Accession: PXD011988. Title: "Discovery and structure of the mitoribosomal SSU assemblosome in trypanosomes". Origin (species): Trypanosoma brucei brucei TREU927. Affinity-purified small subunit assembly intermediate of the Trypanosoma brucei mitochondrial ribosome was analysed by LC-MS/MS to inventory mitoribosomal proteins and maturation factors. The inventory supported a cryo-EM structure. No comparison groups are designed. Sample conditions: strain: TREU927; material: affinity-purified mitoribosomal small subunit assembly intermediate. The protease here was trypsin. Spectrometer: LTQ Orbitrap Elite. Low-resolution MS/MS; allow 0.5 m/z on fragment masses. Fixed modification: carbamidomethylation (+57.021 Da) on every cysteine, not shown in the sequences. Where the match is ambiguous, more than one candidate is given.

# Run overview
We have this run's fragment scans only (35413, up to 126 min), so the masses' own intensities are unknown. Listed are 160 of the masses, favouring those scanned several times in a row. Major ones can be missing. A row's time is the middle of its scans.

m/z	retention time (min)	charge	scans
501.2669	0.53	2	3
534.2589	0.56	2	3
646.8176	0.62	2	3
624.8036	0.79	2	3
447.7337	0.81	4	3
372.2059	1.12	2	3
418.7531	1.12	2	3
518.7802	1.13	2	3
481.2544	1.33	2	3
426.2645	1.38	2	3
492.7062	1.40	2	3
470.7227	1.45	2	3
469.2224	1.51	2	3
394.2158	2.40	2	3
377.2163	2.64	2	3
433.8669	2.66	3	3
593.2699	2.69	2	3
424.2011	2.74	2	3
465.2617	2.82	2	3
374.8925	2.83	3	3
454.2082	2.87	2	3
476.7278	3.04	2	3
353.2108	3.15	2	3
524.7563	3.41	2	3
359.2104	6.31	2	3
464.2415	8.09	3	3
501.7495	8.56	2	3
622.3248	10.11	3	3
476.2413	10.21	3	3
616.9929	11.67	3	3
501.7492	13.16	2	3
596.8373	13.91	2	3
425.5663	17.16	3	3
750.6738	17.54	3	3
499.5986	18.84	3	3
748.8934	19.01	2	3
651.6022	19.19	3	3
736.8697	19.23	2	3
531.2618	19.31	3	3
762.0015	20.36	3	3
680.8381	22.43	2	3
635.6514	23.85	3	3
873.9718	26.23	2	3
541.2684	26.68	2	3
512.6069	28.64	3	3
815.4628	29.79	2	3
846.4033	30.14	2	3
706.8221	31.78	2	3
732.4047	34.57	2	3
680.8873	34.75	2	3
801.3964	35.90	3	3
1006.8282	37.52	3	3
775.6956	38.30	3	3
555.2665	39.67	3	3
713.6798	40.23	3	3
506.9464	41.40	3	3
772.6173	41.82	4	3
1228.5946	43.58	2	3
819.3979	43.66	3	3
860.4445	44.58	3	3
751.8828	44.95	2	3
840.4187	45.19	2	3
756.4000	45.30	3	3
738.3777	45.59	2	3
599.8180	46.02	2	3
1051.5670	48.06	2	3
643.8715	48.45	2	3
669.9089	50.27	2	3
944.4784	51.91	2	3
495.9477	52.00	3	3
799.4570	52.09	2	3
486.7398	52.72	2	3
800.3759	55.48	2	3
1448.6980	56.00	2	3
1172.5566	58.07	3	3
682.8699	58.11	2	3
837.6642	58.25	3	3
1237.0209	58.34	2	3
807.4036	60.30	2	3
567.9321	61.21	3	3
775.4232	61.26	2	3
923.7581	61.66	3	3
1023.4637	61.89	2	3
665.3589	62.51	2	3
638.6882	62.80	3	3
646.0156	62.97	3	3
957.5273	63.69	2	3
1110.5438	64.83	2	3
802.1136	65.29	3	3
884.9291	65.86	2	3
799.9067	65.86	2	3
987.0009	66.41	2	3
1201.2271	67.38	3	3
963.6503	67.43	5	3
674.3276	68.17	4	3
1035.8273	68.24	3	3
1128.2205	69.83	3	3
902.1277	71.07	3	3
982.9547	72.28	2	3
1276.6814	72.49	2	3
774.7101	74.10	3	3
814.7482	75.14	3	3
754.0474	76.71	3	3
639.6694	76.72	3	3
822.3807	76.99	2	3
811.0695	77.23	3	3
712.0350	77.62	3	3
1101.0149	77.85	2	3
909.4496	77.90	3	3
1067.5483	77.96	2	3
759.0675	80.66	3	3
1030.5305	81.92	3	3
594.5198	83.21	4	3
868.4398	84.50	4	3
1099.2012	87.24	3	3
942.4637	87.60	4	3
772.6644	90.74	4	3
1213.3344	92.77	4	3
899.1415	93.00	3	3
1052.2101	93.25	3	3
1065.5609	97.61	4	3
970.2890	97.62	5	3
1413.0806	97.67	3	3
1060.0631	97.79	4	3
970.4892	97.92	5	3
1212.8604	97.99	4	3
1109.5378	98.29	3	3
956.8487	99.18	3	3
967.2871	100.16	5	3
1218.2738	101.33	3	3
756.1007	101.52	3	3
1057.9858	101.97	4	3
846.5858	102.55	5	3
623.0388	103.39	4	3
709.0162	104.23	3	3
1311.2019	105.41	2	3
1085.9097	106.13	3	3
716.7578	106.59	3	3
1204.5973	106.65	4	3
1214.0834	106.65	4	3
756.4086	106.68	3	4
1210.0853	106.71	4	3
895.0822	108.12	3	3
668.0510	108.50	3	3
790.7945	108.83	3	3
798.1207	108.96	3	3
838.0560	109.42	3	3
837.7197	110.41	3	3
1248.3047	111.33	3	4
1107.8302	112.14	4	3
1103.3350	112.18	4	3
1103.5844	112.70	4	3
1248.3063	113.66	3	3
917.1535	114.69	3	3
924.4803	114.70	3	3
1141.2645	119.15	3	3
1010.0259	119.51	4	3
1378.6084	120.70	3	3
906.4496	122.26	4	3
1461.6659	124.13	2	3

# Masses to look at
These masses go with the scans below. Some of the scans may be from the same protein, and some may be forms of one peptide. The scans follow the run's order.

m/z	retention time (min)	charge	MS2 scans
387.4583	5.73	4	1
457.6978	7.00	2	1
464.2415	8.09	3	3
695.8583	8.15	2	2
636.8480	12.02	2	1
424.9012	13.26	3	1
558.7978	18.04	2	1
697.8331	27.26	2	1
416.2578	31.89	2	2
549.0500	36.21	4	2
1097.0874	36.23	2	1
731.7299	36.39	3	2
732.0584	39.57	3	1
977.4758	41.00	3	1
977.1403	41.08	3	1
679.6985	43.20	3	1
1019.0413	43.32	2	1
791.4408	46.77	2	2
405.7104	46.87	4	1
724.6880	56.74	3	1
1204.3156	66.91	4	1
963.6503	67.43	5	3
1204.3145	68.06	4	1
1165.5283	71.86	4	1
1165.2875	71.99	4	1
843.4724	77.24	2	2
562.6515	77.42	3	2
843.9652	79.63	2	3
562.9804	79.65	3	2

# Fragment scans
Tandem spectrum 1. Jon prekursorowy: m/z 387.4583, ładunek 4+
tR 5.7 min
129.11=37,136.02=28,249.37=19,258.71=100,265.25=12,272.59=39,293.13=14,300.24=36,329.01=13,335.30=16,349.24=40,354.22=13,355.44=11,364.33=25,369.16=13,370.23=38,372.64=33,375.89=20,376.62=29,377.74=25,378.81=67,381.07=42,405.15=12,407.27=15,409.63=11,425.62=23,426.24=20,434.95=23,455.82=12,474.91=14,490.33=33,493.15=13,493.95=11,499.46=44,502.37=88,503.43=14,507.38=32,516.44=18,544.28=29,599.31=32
Possible peptides:
1. RYSHYLKPPTER [99%]
Ion assignments:
  129.11 a(1)
  136.02 immonium Y
  272.59 b(4)(2+)
  300.24 y(5)(2+)
  354.22 b(5)(2+)
  364.33 y(6)(2+)
  381.07 y(9)(3+)
  405.15 y(3)
  407.27 b(3)
  474.91 b(7)(2+)
  502.37 y(4) or y(8)(2+)
  544.28 b(4)
  599.31 y(5)

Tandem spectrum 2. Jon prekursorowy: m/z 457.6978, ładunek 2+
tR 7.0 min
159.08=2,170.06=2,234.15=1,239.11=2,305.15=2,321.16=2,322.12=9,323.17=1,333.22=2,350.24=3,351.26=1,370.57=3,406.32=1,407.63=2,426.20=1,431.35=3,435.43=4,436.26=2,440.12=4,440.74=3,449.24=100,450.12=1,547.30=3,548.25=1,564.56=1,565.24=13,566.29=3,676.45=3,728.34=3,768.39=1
Possible peptides:
1. WYEDSSK [99%]
Ion assignments:
  234.15 y(2)
  321.16 y(3)
  322.12 a(2)
  350.24 b(2)
  351.26 b(2) iso1
  547.30 y(5)-H2O
  565.24 y(5)
  728.34 y(6)

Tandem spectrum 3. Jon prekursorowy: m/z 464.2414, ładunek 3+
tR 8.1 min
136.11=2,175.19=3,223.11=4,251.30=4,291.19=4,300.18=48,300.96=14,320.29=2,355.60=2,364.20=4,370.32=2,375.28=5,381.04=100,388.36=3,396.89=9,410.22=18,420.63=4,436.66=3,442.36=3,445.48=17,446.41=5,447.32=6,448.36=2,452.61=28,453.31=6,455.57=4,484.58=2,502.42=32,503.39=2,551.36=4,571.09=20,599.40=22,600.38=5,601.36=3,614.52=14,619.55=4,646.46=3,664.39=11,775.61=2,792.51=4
Compared with scan 1, the neutral mass is about 156.10 Da lighter. Recurring here: scan 1's y(5), y(5)(2+) and y(9)(3+). Shifted by that mass, divided by the ion's charge: that scan's b(3) to 251.30 (b(2) here), b(7)(2+) to 396.89 (b(6)(2+) here).
Possible peptides:
1. YSHYLKPPTER [99%]
Ion assignments:
  175.19 y(1)
  251.30 b(2)
  300.18 y(5)(2+)
  370.32 b(3)-H2O
  381.04 y(9)(3+)
  396.89 b(6)(2+)
  410.22 y(10)(3+)
  445.48 b(7)(2+)
  502.42 y(4) or y(8)(2+)
  551.36 b(4)
  571.09 y(9)(2+)
  599.40 y(5)
  600.38 y(5) iso1
  614.52 y(10)(2+)
  664.39 b(5)
  792.51 b(6)

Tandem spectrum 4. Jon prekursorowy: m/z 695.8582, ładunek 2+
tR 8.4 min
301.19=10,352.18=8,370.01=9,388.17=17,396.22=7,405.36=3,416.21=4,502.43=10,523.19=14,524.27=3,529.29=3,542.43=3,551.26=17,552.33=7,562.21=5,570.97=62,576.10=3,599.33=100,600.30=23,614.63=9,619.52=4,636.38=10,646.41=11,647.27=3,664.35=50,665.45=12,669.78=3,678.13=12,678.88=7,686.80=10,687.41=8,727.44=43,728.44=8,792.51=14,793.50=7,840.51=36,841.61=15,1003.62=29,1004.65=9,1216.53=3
Same neutral mass as scan 3, at another charge and at about the same time. The peaks in common include scan 3's b(4), b(5), b(6), y(5), y(9)(2+) and y(10)(2+).
Possible peptides:
1. YSHYLKPPTER [99%]
Ion assignments:
  388.17 b(3)
  405.36 y(3)
  502.43 y(4) or y(8)(2+)
  523.19 a(4)
  551.26 b(4)
  552.33 b(4) iso1
  570.97 y(9)(2+)
  599.33 y(5)
  600.30 y(5) iso1
  614.63 y(10)(2+)
  636.38 a(5)
  646.41 b(5)-H2O
  647.27 b(5)-H2O iso1
  664.35 b(5)
  665.45 b(5) iso1
  686.80 precursor-H2O(2+)
  727.44 y(6)
  728.44 y(6) iso1
  792.51 b(6)
  793.50 b(6) iso1
  840.51 y(7)
  841.61 y(7) iso1
  1003.62 y(8)
  1004.65 y(8) iso1
  1216.53 b(10)

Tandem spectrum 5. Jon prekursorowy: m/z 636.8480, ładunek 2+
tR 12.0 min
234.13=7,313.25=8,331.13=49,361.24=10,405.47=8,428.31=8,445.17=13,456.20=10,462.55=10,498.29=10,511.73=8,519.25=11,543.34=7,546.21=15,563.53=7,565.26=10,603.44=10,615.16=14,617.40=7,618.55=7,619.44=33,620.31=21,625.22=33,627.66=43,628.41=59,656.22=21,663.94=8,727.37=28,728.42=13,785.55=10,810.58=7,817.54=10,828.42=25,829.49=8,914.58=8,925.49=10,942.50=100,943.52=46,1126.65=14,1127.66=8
Possible peptides:
1. RGLESLATNPSK [99%]
Ion assignments:
  234.13 y(2)
  331.13 y(3)
  445.17 y(4)
  456.20 b(4)
  543.34 b(5)
  546.21 y(5)
  617.40 y(6)
  627.66 precursor-H2O(2+)
  656.22 b(6)
  727.37 b(7)
  728.42 b(7) iso1
  810.58 b(8)-H2O
  817.54 y(8)
  828.42 b(8)
  829.49 b(8) iso1
  914.58 a(9)
  925.49 b(9)-NH3
  942.50 b(9)
  943.52 b(9) iso1
  1126.65 b(11)
  1127.66 b(11) iso1

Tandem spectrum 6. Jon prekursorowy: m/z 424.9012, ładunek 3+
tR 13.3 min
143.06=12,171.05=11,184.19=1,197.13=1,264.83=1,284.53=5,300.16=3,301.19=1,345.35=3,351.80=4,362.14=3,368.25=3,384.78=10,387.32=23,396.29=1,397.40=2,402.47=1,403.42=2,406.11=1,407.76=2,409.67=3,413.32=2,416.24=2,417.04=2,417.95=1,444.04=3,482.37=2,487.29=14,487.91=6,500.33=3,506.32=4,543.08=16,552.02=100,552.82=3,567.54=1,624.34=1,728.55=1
Possible peptides:
1. GLESLATNPSKR [99%]
Ion assignments:
  143.06 a(2)
  171.05 b(2)
  300.16 b(3)
  351.80 y(6)(2+)
  384.78 b(8)-H2O(2+)
  387.32 y(7)(2+) or b(4)
  444.04 y(8)(2+)
  482.37 b(5)-H2O
  487.29 y(4) or y(9)(2+)
  500.33 b(5)
  543.08 y(10)-H2O(2+)
  552.02 y(10)(2+)

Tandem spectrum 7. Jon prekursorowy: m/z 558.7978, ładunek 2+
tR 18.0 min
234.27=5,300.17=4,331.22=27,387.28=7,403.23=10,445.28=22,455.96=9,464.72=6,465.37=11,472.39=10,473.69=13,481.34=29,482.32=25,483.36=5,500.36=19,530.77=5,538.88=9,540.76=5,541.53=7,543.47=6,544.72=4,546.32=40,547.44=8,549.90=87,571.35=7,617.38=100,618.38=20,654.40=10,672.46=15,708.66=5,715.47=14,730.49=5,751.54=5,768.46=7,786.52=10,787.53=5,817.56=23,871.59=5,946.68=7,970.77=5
Relative to scan 5, the neutral mass is about 156.10 Da lighter. The peaks in common include that scan's y(2), y(3), y(4), y(5), y(6) and y(8). Moved by the same mass: that scan's b(4) to 300.17 (b(3) here), b(5) to 387.28 (b(4) here), b(6) to 500.36 (b(5) here), b(7) to 571.35 (b(6) here), b(8) to 672.46 (b(7) here).
Possible peptides:
1. GLESLATNPSK [99%]
Ion assignments:
  234.27 y(2)
  300.17 b(3)
  331.22 y(3)
  387.28 b(4)
  445.28 y(4)
  472.39 a(5)
  473.69 y(9)(2+)
  500.36 b(5)
  543.47 a(6)
  546.32 y(5)
  547.44 y(5) iso1
  549.90 precursor-H2O(2+)
  571.35 b(6)
  617.38 y(6)
  618.38 y(6) iso1
  654.40 b(7)-H2O
  672.46 b(7)
  730.49 y(7)
  768.46 b(8)-H2O
  786.52 b(8)
  787.53 b(8) iso1
  817.56 y(8)
  946.68 y(9)

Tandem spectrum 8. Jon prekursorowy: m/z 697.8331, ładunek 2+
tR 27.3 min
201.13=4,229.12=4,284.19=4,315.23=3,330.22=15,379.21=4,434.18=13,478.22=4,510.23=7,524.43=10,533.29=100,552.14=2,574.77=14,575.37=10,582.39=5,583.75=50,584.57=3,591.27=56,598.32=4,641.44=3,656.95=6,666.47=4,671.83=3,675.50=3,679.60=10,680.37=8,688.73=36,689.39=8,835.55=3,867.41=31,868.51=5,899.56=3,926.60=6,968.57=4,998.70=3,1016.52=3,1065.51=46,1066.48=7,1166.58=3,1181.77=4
Possible peptides:
1. DLTPTPEYVGM(ox)R [99%]
Ion assignments:
  201.13 a(2)
  229.12 b(2)
  330.22 b(3)
  379.21 y(3)
  434.18 y(7)(2+)
  478.22 y(4)
  510.23 b(5)-H2O
  524.43 y(9)-H2O(2+)
  533.29 y(9)(2+)
  574.77 y(10)-H2O(2+)
  583.75 y(10)(2+)
  641.44 y(5)
  688.73 precursor-H2O(2+)
  867.41 y(7)
  868.51 y(7) iso1
  899.56 b(8)-H2O
  968.57 y(8)
  1016.52 b(9)
  1065.51 y(9)
  1066.48 y(9) iso1
  1166.58 y(10)

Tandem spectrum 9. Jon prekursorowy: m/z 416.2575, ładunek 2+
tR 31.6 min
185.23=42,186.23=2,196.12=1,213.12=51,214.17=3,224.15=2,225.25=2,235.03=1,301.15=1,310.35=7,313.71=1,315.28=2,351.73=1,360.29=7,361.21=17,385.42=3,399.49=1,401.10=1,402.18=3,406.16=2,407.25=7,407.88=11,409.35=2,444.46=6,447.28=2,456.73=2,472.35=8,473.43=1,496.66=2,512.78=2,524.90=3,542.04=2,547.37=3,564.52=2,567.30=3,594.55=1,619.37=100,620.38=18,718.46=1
Possible peptides:
1. LVFSPLR [95%]
Ion assignments:
  185.23 a(2)
  213.12 b(2)
  310.35 y(5)(2+)
  360.29 b(3)
  385.42 y(3)
  407.25 precursor-H2O(2+)
  447.28 b(4)
  472.35 y(4)
  473.43 y(4) iso1
  619.37 y(5)
  620.38 y(5) iso1

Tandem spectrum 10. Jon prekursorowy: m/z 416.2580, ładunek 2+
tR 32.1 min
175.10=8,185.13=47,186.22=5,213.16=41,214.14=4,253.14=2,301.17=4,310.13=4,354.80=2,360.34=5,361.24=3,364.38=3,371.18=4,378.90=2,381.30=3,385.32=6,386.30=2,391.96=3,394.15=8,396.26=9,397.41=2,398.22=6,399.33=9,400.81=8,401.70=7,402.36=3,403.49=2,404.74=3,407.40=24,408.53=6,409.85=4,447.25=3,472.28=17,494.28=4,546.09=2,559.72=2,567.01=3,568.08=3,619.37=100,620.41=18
The same precursor as scan 9. Shared peaks include that scan's b(2), b(4), y(3), y(4) and y(5).
Possible peptides:
1. LVFSPLR [90%]
Ion assignments:
  175.10 y(1)
  185.13 a(2)
  213.16 b(2)
  385.32 y(3)
  407.40 precursor-H2O(2+)
  447.25 b(4)
  472.28 y(4)
  619.37 y(5)
  620.41 y(5) iso1

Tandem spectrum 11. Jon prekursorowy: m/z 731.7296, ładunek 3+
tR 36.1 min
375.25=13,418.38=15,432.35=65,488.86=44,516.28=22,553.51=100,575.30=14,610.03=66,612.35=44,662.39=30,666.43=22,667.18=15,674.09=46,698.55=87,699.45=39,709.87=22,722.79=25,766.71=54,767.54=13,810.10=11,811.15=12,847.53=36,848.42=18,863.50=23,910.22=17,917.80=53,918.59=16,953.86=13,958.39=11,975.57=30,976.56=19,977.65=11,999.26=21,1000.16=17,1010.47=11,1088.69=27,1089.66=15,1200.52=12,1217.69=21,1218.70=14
Possible peptides:
1. RVPYPIHIELQNASAESIR [99%]
Ion assignments:
  375.25 y(3)
  432.35 b(7)(2+)
  516.28 b(4)
  553.51 b(9)(2+)
  575.30 y(5)
  610.03 b(10)(2+)
  662.39 y(6)
  674.09 b(11)(2+)
  766.71 b(13)(2+)
  810.10 b(14)(2+)
  847.53 y(8)
  848.42 y(8) iso1
  863.50 b(7)
  910.22 b(16)(2+)
  953.86 b(17)(2+)
  975.57 y(9)
  1088.69 y(10)
  1089.66 y(10) iso1
  1217.69 y(11)

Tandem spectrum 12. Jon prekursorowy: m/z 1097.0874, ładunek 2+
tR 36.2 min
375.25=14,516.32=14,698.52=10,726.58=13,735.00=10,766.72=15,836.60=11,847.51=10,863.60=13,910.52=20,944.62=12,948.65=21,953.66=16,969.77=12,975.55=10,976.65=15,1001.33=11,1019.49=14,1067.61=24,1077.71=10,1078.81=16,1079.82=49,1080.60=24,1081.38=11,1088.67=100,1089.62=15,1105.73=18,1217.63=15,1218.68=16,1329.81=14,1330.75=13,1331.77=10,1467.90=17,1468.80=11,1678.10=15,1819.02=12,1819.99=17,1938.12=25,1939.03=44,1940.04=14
The same neutral mass as scan 11, in a different charge state and at about the same time. The peaks in common include scan 11's b(7), b(13)(2+), b(17)(2+), y(3), y(8), y(9), y(10) and y(11).
Possible peptides:
1. RVPYPIHIELQNASAESIR [99%]
Ion assignments:
  375.25 y(3)
  516.32 b(4)
  698.52 a(6)
  726.58 b(6)
  766.72 b(13)(2+)
  847.51 y(8)
  863.60 b(7)
  948.65 a(8)
  953.66 b(17)(2+)
  969.77 y(17)(2+)
  975.55 y(9)
  976.65 b(8)
  1019.49 y(18)(2+)
  1077.71 a(9)
  1088.67 y(10)
  1089.62 y(10) iso1
  1105.73 b(9)
  1217.63 y(11)
  1218.68 b(10)
  1329.81 b(11)-NH3
  1467.90 y(13)
  1468.80 y(13) iso1
  1678.10 y(15)
  1819.02 b(16)
  1938.12 y(17)

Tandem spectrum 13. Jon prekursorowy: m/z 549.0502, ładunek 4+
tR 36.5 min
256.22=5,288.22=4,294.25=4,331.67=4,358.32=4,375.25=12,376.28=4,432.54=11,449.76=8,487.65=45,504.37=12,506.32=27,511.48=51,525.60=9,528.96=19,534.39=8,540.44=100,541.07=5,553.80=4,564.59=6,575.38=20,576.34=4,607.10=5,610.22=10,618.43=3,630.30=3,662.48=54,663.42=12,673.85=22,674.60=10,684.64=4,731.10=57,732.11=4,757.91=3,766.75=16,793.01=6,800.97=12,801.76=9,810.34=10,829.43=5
Same neutral mass as scan 11, in a different charge state and at about the same time. Recurring here: scan 11's b(7)(2+), b(10)(2+), b(13)(2+), b(14)(2+), y(3), y(5) and y(6).
Possible peptides:
1. RVPYPIHIELQNASAESIR [99%]
Ion assignments:
  256.22 b(2)
  288.22 y(2)
  375.25 y(3)
  376.28 y(3) iso1
  432.54 b(7)(2+)
  504.37 y(4)
  511.48 b(13)(3+)
  540.44 b(14)(3+)
  575.38 y(5)
  576.34 y(5) iso1
  610.22 b(10)(2+)
  662.48 y(6)
  663.42 y(6) iso1
  731.10 b(12)(2+)
  766.75 b(13)(2+)
  800.97 b(14)-H2O(2+)
  810.34 b(14)(2+)
  829.43 y(8)-H2O

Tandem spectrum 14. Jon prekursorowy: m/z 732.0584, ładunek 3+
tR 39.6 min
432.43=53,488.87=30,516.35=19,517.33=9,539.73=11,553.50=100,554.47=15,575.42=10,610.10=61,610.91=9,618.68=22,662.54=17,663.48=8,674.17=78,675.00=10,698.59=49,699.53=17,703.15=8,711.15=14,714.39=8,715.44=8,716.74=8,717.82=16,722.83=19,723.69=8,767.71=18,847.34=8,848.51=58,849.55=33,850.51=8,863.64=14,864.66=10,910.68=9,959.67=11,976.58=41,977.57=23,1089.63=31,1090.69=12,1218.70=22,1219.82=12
Compared with scan 13, this peptide measures about 0.98 Da heavier. Shared peaks include that scan's b(7)(2+), y(5) and y(6).
Possible peptides:
1. RVPYPIHIELQN(deam)ASAESIR [75%]
2. RVPYPIHIELQ(deam)NASAESIR [20%]
These differ only in where the modification sits.
Ion assignments (top candidate):
  432.43 b(7)(2+)
  488.87 y(9)(2+) or b(8)(2+)
  516.35 b(4)
  517.33 b(4) iso1
  553.50 b(9)(2+)
  575.42 y(5)
  610.10 b(10)(2+) or y(11)(2+)
  662.54 y(6)
  663.48 y(6) iso1
  674.17 b(11)(2+)
  715.44 y(7)-H2O
  848.51 y(8)
  849.55 y(8) iso1
  863.64 b(7)
  864.66 b(7) iso1
  910.68 b(16)(2+)
  959.67 b(8)-NH3
  976.58 y(9)
  977.57 y(9) iso1
  1089.63 y(10)
  1090.69 y(10) iso1
  1218.70 y(11)
  1219.82 y(11) iso1

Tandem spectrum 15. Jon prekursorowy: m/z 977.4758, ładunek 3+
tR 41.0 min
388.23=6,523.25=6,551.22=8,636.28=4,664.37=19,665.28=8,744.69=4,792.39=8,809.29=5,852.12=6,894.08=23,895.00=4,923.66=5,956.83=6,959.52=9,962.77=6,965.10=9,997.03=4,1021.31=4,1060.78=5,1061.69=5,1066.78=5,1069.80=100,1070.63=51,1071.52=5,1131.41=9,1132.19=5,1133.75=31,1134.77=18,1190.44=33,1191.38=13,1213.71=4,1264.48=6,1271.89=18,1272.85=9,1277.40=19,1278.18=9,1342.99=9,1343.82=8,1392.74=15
Possible peptides:
1. YSHYLKPPTERDFPATVEEYEMVK via the M+1 peak [90%]
Ion assignments:
  388.23 b(3)
  523.25 a(4)
  551.22 b(4)
  636.28 a(5)
  664.37 b(5)
  665.28 b(5) iso1
  744.69 b(12)(2+)
  792.39 b(6)
  894.08 y(22)(3+)
  1021.31 y(17)(2+)
  1066.78 b(18)(2+)
  1069.80 y(18)(2+)
  1131.41 b(19)(2+)
  1133.75 y(19)(2+)
  1190.44 y(20)(2+)
  1271.89 y(21)(2+)
  1277.40 b(21)(2+)
  1342.99 b(22)(2+)

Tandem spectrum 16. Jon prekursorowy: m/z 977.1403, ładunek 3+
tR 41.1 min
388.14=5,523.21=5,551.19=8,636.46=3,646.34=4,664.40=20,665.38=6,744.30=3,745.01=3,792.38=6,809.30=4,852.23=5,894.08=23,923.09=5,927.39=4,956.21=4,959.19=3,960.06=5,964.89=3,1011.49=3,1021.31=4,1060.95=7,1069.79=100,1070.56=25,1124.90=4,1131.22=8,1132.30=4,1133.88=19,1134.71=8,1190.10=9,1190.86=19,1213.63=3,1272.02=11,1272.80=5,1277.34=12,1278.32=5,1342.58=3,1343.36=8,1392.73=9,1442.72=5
Relative to scan 3, the neutral mass is about 1538.70 Da heavier. Recurring here: scan 3's b(4), b(5) and b(6). Shifted by that mass, divided by the ion's charge: that scan's y(5)(2+) to 1069.79 (y(18)(2+) here), y(9)(3+) to 894.08 (y(22)(3+) here).
Possible peptides:
1. YSHYLKPPTERDFPATVEEYEMVK [90%]
Ion assignments:
  388.14 b(3)
  523.21 a(4)
  551.19 b(4)
  646.34 b(5)-H2O
  664.40 b(5)
  665.38 b(5) iso1
  744.30 b(12)(2+)
  792.38 b(6)
  894.08 y(22)(3+)
  927.39 y(7)
  1069.79 y(18)(2+)
  1131.22 b(19)(2+)
  1133.88 y(19)(2+)
  1190.10 y(20)(2+)
  1272.02 y(21)(2+)
  1277.34 b(21)(2+)
  1342.58 b(22)(2+)
  1442.72 y(12)

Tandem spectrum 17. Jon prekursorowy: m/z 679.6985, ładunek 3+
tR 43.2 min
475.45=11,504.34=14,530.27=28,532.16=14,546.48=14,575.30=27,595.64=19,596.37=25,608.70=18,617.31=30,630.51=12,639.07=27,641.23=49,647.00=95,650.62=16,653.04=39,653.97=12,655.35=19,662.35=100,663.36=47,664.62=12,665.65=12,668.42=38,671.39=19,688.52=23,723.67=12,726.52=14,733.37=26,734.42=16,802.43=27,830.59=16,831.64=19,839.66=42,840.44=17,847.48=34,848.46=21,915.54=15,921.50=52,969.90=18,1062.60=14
Compared with scan 12, this peptide measures about 156.09 Da lighter. Recurring here: that scan's y(8) and y(17)(2+). Shifted by that mass, divided by the ion's charge: that scan's b(10) to 1062.60 (b(9) here), b(13)(2+) to 688.52 (b(12)(2+) here).
Possible peptides:
1. VPYPIHIELQNASAESIR [99%]
Ion assignments:
  475.45 b(8)(2+)
  504.34 y(4)
  532.16 b(9)(2+)
  575.30 y(5)
  647.00 y(17)(3+)
  653.04 b(11)(2+)
  662.35 y(6)
  663.36 y(6) iso1
  688.52 b(12)(2+)
  733.37 y(7)
  802.43 b(7)-H2O
  839.66 y(15)(2+)
  847.48 y(8)
  848.46 y(8) iso1
  969.90 y(17)(2+)
  1062.60 b(9)

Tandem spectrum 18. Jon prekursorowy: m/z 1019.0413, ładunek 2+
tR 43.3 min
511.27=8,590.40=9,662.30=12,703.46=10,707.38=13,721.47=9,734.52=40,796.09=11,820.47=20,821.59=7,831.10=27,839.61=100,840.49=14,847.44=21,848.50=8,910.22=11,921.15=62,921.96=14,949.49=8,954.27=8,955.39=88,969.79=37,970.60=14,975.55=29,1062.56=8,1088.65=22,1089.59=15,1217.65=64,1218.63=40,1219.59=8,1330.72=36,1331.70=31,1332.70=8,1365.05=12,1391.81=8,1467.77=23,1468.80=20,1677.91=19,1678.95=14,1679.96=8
The same neutral mass as scan 17, at another charge and at about the same time. Shared peaks include that scan's b(9), y(6), y(8), y(15)(2+) and y(17)(2+).
Possible peptides:
1. VPYPIHIELQNASAESIR [99%]
Ion assignments:
  662.30 y(6)
  707.38 b(6)
  734.52 y(13)(2+)
  820.47 b(7)
  821.59 b(7) iso1
  839.61 y(15)(2+)
  847.44 y(8)
  848.50 y(8) iso1
  921.15 y(16)(2+)
  949.49 b(8)
  969.79 y(17)(2+)
  975.55 y(9)
  1062.56 b(9)
  1088.65 y(10)
  1089.59 y(10) iso1
  1217.65 y(11)
  1218.63 y(11) iso1
  1330.72 y(12)
  1331.70 y(12) iso1
  1467.77 y(13)
  1468.80 y(13) iso1
  1677.91 y(15)
  1678.95 y(15) iso1

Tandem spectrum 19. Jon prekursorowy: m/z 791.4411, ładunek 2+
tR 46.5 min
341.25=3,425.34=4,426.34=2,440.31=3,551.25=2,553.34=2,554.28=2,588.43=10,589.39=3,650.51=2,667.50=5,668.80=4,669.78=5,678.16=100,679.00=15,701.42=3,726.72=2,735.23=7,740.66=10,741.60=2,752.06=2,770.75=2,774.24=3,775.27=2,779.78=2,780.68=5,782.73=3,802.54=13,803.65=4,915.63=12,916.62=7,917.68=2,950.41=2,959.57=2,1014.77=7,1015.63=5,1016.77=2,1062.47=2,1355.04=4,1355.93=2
Possible peptides:
1. INPNEVITLYHLR [99%]
Ion assignments:
  425.34 y(3)
  588.43 y(4)
  589.39 y(4) iso1
  650.51 b(6)-NH3
  667.50 b(6)
  678.16 y(11)(2+)
  701.42 y(5)
  735.23 y(12)(2+)
  780.68 b(7)
  782.73 precursor-H2O(2+)
  802.54 y(6)
  803.65 y(6) iso1
  915.63 y(7)
  916.62 y(7) iso1
  1014.77 y(8)
  1015.63 y(8) iso1
  1355.04 y(11)
  1355.93 y(11) iso1

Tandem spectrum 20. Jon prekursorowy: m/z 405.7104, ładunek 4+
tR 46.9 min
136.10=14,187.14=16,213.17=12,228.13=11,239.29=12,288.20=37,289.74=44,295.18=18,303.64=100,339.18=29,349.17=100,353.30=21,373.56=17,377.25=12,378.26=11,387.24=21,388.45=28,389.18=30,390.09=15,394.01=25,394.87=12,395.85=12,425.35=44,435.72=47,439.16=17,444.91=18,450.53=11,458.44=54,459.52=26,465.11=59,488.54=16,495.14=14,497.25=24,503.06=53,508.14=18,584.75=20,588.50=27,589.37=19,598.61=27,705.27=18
Relative to scan 19, the neutral mass is about 37.94 Da heavier. The peaks in common include scan 19's y(3) and y(4). Shifted by that mass: that scan's b(6) to 705.27.
Possible peptides:
1. INPNEVITLYHLR + a calcium ion in place of two protons (+37.947 Da) (site open) [90%]
Ion assignments:
  136.10 immonium Y
  213.17 y(3)(2+)
  228.13 b(2)
  288.20 y(2)
  339.18 y(8)(3+)
  353.30 b(6)(2+)
  425.35 y(3)
  439.16 b(4)
  458.44 y(7)(2+)
  465.11 y(11)(3+)
  503.06 y(12)(3+)
  588.50 y(4)
  598.61 b(10)(2+)
  705.27 b(6)

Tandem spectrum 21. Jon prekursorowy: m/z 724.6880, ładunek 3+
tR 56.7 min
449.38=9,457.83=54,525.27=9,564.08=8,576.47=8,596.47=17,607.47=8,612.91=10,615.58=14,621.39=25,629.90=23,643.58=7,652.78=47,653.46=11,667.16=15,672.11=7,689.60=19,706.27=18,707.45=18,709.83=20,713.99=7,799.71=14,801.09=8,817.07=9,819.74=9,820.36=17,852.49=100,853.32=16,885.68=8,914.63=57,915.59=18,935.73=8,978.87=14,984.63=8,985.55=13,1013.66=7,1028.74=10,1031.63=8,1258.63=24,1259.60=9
Possible peptides:
1. WN(deam)HWDQYLNPQITQSIK [70%]
2. WNHWDQ(deam)YLNPQITQSIK [15%]
3. WNHWDQYLN(deam)PQITQSIK [5%]
These differ only in where the modification sits.
Ion assignments (top candidate):
  457.83 y(8)(2+)
  564.08 b(8)-H2O(2+)
  576.47 y(5)
  607.47 b(4)-H2O
  629.90 b(9)(2+)
  652.78 y(11)(2+)
  689.60 y(6)
  914.63 y(8)
  915.59 y(8) iso1
  984.63 y(16)-H2O(2+)
  1028.74 y(9)
  1031.63 b(7)
  1258.63 b(9)
  1259.60 b(9) iso1

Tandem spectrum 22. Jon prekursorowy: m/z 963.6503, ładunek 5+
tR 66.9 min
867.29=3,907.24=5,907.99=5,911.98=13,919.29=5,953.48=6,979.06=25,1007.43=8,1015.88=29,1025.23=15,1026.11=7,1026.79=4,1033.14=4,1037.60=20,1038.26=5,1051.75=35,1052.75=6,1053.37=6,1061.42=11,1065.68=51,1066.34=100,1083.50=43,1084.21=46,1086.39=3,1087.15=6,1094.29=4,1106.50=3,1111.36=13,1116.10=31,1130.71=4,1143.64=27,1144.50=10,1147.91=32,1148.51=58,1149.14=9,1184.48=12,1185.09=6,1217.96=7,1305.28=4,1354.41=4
Possible peptides:
1. LIEEAGGSFTCVYMTHEGLYQELHPEEYPIFMDQELPERR [60%]
Ion assignments:
  911.98 y(14)(2+)
  1025.23 y(16)(2+)
  1184.48 y(28)(3+)

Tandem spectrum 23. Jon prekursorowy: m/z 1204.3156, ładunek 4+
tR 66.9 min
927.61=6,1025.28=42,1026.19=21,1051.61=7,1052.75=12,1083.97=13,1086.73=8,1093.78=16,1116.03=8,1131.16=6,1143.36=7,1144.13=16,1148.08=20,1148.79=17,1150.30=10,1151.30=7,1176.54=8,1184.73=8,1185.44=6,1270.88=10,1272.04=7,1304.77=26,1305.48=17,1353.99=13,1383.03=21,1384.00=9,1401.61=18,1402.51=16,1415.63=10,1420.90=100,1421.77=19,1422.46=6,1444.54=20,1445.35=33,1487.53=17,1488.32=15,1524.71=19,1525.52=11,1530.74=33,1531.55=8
Possible peptides:
1. LIEEAGGSFTCVYMTHEGLYQELHPEEYPIFMDQELPERR [60%]
Ion assignments:
  927.61 y(7)
  1025.28 y(16)(2+)
  1052.75 y(25)(3+)
  1093.78 y(17)(2+)
  1150.30 y(18)(2+)
  1270.88 y(30)(3+)
  1401.61 y(34)(3+)
  1415.63 y(11)-H2O
  1445.35 y(23)(2+)
  1530.74 y(12)
  1531.55 y(12) iso1

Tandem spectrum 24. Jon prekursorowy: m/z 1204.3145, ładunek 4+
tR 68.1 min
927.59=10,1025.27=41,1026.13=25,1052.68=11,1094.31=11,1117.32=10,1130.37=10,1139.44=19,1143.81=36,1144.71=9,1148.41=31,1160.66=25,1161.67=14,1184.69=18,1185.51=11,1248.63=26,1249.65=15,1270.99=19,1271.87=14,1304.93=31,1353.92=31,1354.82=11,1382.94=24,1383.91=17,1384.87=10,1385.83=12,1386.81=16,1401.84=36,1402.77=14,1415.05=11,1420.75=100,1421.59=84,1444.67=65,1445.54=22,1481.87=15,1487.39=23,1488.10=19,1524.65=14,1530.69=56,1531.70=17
Possible peptides:
1. LIEEAGGSFTCVYMTHEGLYQELHPEEYPIFMDQELPERR [90%]
Ion assignments:
  927.59 y(7)
  1025.27 y(16)(2+)
  1052.68 y(25)(3+)
  1530.69 y(12)
  1531.70 y(12) iso1

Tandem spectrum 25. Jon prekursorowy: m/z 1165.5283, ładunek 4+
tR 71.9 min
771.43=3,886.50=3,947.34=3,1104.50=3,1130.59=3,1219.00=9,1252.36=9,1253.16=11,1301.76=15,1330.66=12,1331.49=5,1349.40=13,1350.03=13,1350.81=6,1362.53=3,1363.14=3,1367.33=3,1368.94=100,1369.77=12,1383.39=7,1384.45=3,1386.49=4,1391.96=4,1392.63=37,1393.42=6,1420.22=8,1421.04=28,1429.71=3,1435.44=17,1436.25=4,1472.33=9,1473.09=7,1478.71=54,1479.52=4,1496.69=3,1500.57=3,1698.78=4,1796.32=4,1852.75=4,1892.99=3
Possible peptides:
1. LIEEAGGSFTCVYMTHEGLYQELHPEEYPIFMDQELPER via the M+1 peak [40%]
2. LIEEAGGSFTCVYMTHEGLYQ(deam)ELHPEEYPIFMDQELPER [20%]
Ion assignments (top candidate):
  771.43 y(6)
  1219.00 y(29)(3+)
  1252.36 y(30)(3+) or b(32)-H2O(3+)
  1301.76 y(31)(3+)
  1330.66 y(32)(3+)
  1349.40 y(33)(3+)
  1367.33 y(22)(2+)
  1420.22 b(36)(3+)
  1435.44 y(36)(3+)
  1472.33 y(37)-H2O(3+) or y(37)-NH3(3+)
  1496.69 b(26)(2+)
  1500.57 y(24)(2+)
  1892.99 y(15)

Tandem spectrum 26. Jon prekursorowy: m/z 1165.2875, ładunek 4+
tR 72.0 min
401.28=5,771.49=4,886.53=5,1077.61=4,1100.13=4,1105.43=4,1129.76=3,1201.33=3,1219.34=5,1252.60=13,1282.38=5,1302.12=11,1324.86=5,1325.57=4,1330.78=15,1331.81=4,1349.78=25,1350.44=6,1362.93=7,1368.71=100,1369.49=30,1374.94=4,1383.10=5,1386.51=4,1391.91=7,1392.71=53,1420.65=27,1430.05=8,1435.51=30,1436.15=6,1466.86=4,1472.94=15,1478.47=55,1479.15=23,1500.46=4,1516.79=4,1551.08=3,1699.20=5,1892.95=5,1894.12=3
Possible peptides:
1. LIEEAGGSFTCVYMTHEGLYQELHPEEYPIFMDQELPER [90%]
Ion assignments:
  401.28 y(3)
  771.49 y(6)
  1252.60 y(30)(3+) or b(32)-H2O(3+)
  1282.38 y(20)(2+)
  1368.71 y(34)(3+)
  1478.47 y(37)(3+)
  1500.46 y(24)(2+)
  1551.08 y(25)(2+)
  1892.95 y(15)
  1894.12 y(15) iso1

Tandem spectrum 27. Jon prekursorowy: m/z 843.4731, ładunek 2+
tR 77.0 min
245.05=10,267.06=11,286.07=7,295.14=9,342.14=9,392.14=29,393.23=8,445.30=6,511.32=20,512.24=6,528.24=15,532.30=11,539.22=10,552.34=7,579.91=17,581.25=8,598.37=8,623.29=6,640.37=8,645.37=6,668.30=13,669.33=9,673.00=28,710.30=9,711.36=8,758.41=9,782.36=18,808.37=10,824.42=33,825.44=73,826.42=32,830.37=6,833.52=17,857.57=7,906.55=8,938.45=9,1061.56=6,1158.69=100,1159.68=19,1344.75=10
Possible peptides:
1. EIVWPGFVLISNGVR [99%]
Ion assignments:
  342.14 b(3)
  445.30 y(4)
  528.24 b(4)
  532.30 y(5)
  579.91 y(11)(2+)
  645.37 y(6)
  673.00 y(12)(2+)
  758.41 y(7)
  857.57 y(8)
  1061.56 y(10)
  1158.69 y(11)
  1159.68 y(11) iso1
  1344.75 y(12)

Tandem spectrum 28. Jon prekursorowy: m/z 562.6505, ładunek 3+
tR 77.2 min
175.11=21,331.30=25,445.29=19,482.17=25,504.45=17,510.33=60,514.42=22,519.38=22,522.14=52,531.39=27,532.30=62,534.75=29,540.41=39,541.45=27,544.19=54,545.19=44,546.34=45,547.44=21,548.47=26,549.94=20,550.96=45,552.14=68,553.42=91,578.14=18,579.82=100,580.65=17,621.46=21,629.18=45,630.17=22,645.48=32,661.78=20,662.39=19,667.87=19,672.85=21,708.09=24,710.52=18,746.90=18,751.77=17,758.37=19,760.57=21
The same neutral mass as scan 27, in a different charge state and at about the same time. Shared peaks include that scan's y(4), y(5), y(6), y(7), y(11)(2+) and y(12)(2+).
Possible peptides:
1. EIVWPGFVLISNGVR [99%]
Ion assignments:
  175.11 y(1)
  331.30 y(3)
  445.29 y(4)
  510.33 b(4)-H2O
  514.42 y(5)-H2O
  531.39 y(10)(2+)
  532.30 y(5)
  578.14 b(10)(2+)
  579.82 y(11)(2+)
  621.46 b(11)(2+)
  645.48 y(6)
  672.85 y(12)(2+)
  758.37 y(7)

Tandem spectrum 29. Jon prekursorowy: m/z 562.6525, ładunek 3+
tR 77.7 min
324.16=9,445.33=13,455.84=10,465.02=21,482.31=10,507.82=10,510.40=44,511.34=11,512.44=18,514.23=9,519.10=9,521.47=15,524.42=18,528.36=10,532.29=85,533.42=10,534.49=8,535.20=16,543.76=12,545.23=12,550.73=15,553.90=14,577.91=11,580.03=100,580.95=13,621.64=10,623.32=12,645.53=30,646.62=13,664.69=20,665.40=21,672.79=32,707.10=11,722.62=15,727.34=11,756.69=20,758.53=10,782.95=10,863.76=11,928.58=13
Same neutral mass as scan 27, in a different charge state. Recurring here: scan 27's b(4), y(4), y(5), y(6), y(7), y(11)(2+) and y(12)(2+).
Possible peptides:
1. EIVWPGFVLISNGVR [99%]
Ion assignments:
  324.16 b(3)-H2O
  445.33 y(4)
  465.02 b(8)(2+)
  510.40 b(4)-H2O
  511.34 b(4)-H2O iso1
  521.47 b(9)(2+)
  528.36 b(4)
  532.29 y(5)
  533.42 y(5) iso1
  577.91 b(10)(2+)
  580.03 y(11)(2+)
  621.64 b(11)(2+)
  645.53 y(6)
  646.62 y(6) iso1
  672.79 y(12)(2+)
  707.10 b(13)(2+)
  722.62 y(13)(2+)
  756.69 b(14)(2+)
  758.53 y(7)
  928.58 b(8)

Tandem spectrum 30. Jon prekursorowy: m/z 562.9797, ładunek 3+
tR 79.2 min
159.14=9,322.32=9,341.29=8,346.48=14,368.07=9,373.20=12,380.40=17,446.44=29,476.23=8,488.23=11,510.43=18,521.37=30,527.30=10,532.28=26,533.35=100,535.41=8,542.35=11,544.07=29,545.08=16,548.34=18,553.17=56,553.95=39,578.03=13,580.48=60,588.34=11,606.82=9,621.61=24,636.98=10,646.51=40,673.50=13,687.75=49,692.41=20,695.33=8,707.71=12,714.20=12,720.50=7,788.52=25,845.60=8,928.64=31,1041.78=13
Against scan 29, the neutral mass is about 0.98 Da heavier. Recurring here: that scan's b(8), b(9)(2+), b(10)(2+), b(11)(2+) and y(11)(2+).
Possible peptides:
1. EIVWPGFVLISN(deam)GVR [95%]
Ion assignments:
  159.14 immonium W
  380.40 y(7)(2+)
  446.44 y(4)
  510.43 b(4)-H2O
  521.37 b(9)(2+)
  532.28 y(10)(2+)
  533.35 y(5)
  578.03 b(10)(2+)
  580.48 y(11)(2+)
  621.61 b(11)(2+)
  646.51 y(6)
  673.50 y(12)(2+)
  707.71 b(13)(2+)
  714.20 y(13)-H2O(2+)
  928.64 b(8)
  1041.78 b(9)

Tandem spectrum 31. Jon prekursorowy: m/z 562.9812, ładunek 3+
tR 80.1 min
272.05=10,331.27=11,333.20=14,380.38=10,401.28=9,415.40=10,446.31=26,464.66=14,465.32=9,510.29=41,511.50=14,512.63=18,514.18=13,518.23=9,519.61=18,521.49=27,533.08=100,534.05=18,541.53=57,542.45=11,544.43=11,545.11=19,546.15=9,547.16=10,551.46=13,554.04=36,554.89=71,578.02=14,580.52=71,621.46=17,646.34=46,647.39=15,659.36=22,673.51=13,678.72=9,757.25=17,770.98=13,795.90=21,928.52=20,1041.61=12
Same precursor as scan 30. Recurring here: scan 30's b(10)(2+), b(11)(2+), y(4), y(5), y(6), y(7)(2+), y(11)(2+) and y(12)(2+).
Possible peptides:
1. EIVWPGFVLISN(deam)GVR [98%]
Ion assignments:
  331.27 y(3)
  380.38 y(7)(2+)
  415.40 b(7)(2+)
  446.31 y(4)
  464.66 b(8)(2+)
  510.29 b(4)-H2O
  521.49 b(9)(2+)
  533.08 y(5)
  534.05 y(5) iso1
  578.02 b(10)(2+)
  580.52 y(11)(2+)
  621.46 b(11)(2+)
  646.34 y(6)
  647.39 y(6) iso1
  673.51 y(12)(2+)
  757.25 b(14)(2+)
  928.52 b(8)
  1041.61 b(9)

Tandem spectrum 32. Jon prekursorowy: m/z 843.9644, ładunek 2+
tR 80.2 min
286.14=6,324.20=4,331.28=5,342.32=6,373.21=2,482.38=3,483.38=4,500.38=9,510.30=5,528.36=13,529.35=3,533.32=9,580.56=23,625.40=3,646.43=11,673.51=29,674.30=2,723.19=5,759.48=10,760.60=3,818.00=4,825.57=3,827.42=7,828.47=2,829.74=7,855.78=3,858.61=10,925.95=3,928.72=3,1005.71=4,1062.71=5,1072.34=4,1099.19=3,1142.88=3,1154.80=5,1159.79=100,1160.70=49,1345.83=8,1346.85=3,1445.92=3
The same neutral mass as scan 30, in a different charge state. The peaks in common include that scan's b(8), y(5), y(6), y(11)(2+) and y(12)(2+).
Possible peptides:
1. EIVWPGFVLISN(deam)GVR [95%]
Ion assignments:
  324.20 b(3)-H2O
  331.28 y(3)
  342.32 b(3)
  500.38 a(4)
  510.30 b(4)-H2O
  528.36 b(4)
  529.35 b(4) iso1
  533.32 y(5)
  580.56 y(11)(2+)
  625.40 b(5)
  646.43 y(6)
  673.51 y(12)(2+)
  723.19 y(13)(2+)
  759.48 y(7)
  760.60 y(7) iso1
  858.61 y(8)
  928.72 b(8)
  1005.71 y(9)
  1062.71 y(10)
  1154.80 b(10)
  1159.79 y(11)
  1160.70 y(11) iso1
  1345.83 y(12)
  1346.85 y(12) iso1

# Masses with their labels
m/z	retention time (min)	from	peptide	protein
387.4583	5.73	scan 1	RYSHYLKPPTER	Large ribosomal subunit protein uL15/eL18 domain-containing protein (Q57U68)
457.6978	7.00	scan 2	WYEDSSK	Large ribosomal subunit protein uL15/eL18 domain-containing protein (Q57U68)
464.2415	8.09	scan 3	YSHYLKPPTER	Large ribosomal subunit protein uL15/eL18 domain-containing protein (Q57U68)
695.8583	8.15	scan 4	YSHYLKPPTER	Large ribosomal subunit protein uL15/eL18 domain-containing protein (Q57U68)
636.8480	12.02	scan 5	RGLESLATNPSK	Large ribosomal subunit protein uL15/eL18 domain-containing protein (Q57U68)
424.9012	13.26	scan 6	GLESLATNPSKR	Large ribosomal subunit protein uL15/eL18 domain-containing protein (Q57U68)
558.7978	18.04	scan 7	GLESLATNPSK	Large ribosomal subunit protein uL15/eL18 domain-containing protein (Q57U68)
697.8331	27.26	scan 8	DLTPTPEYVGM(ox)R	Large ribosomal subunit protein uL15/eL18 domain-containing protein (Q57U68)
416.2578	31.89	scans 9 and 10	LVFSPLR	Large ribosomal subunit protein uL15/eL18 domain-containing protein (Q57U68)
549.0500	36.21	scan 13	RVPYPIHIELQNASAESIR	Large ribosomal subunit protein uL15/eL18 domain-containing protein (Q57U68)
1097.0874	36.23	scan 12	RVPYPIHIELQNASAESIR	Large ribosomal subunit protein uL15/eL18 domain-containing protein (Q57U68)
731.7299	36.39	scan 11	RVPYPIHIELQNASAESIR	Large ribosomal subunit protein uL15/eL18 domain-containing protein (Q57U68)
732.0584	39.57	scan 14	RVPYPIHIELQN(deam)ASAESIR (site uncertain)	Large ribosomal subunit protein uL15/eL18 domain-containing protein (Q57U68)
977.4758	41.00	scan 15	YSHYLKPPTERDFPATVEEYEMVK via the M+1 peak	Large ribosomal subunit protein uL15/eL18 domain-containing protein (Q57U68)
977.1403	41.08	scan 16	YSHYLKPPTERDFPATVEEYEMVK	Large ribosomal subunit protein uL15/eL18 domain-containing protein (Q57U68)
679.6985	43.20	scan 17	VPYPIHIELQNASAESIR	Large ribosomal subunit protein uL15/eL18 domain-containing protein (Q57U68)
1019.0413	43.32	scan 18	VPYPIHIELQNASAESIR	Large ribosomal subunit protein uL15/eL18 domain-containing protein (Q57U68)
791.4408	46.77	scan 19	INPNEVITLYHLR	Large ribosomal subunit protein uL15/eL18 domain-containing protein (Q57U68)
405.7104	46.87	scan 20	INPNEVITLYHLR and a calcium ion in place of two protons (+37.947 Da), position not fixed by the fragments	Large ribosomal subunit protein uL15/eL18 domain-containing protein (Q57U68)
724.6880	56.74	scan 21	WN(deam)HWDQYLNPQITQSIK (site uncertain)	Large ribosomal subunit protein uL15/eL18 domain-containing protein (Q57U68)
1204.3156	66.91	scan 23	LIEEAGGSFTCVYMTHEGLYQELHPEEYPIFMDQELPERR (uncertain)	Large ribosomal subunit protein uL15/eL18 domain-containing protein (Q57U68), if the peptide is right
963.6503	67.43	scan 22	LIEEAGGSFTCVYMTHEGLYQELHPEEYPIFMDQELPERR (uncertain)	Large ribosomal subunit protein uL15/eL18 domain-containing protein (Q57U68), if the peptide is right
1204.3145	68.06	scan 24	LIEEAGGSFTCVYMTHEGLYQELHPEEYPIFMDQELPERR	Large ribosomal subunit protein uL15/eL18 domain-containing protein (Q57U68)
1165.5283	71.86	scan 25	LIEEAGGSFTCVYMTHEGLYQELHPEEYPIFMDQELPER via the M+1 peak (only a guess)	Large ribosomal subunit protein uL15/eL18 domain-containing protein (Q57U68), if the peptide is right
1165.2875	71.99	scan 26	LIEEAGGSFTCVYMTHEGLYQELHPEEYPIFMDQELPER	Large ribosomal subunit protein uL15/eL18 domain-containing protein (Q57U68)
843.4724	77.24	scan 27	EIVWPGFVLISNGVR	Large ribosomal subunit protein uL15/eL18 domain-containing protein (Q57U68)
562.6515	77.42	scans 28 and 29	EIVWPGFVLISNGVR	Large ribosomal subunit protein uL15/eL18 domain-containing protein (Q57U68)
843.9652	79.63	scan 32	EIVWPGFVLISN(deam)GVR	Large ribosomal subunit protein uL15/eL18 domain-containing protein (Q57U68)
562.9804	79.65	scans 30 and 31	EIVWPGFVLISN(deam)GVR	Large ribosomal subunit protein uL15/eL18 domain-containing protein (Q57U68)

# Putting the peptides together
- Scans 1, 2, 3, 4, 5, 6, 7, 8, 9, 10, 11, 12, 13, 14, 15, 16, 17, 18, 19, 20, 21, 24, 26, 27, 28, 29, 30, 31 and 32: 16 peptides of Large ribosomal subunit protein uL15/eL18 domain-containing protein (Tb05.6E7.1030, Q57U68). These scans cover residues 79-107, 170-176, 189-201, 210-295, 301-307 and 316-340 of its 374 residues. Scans 22, 23 and 25 may belong here too.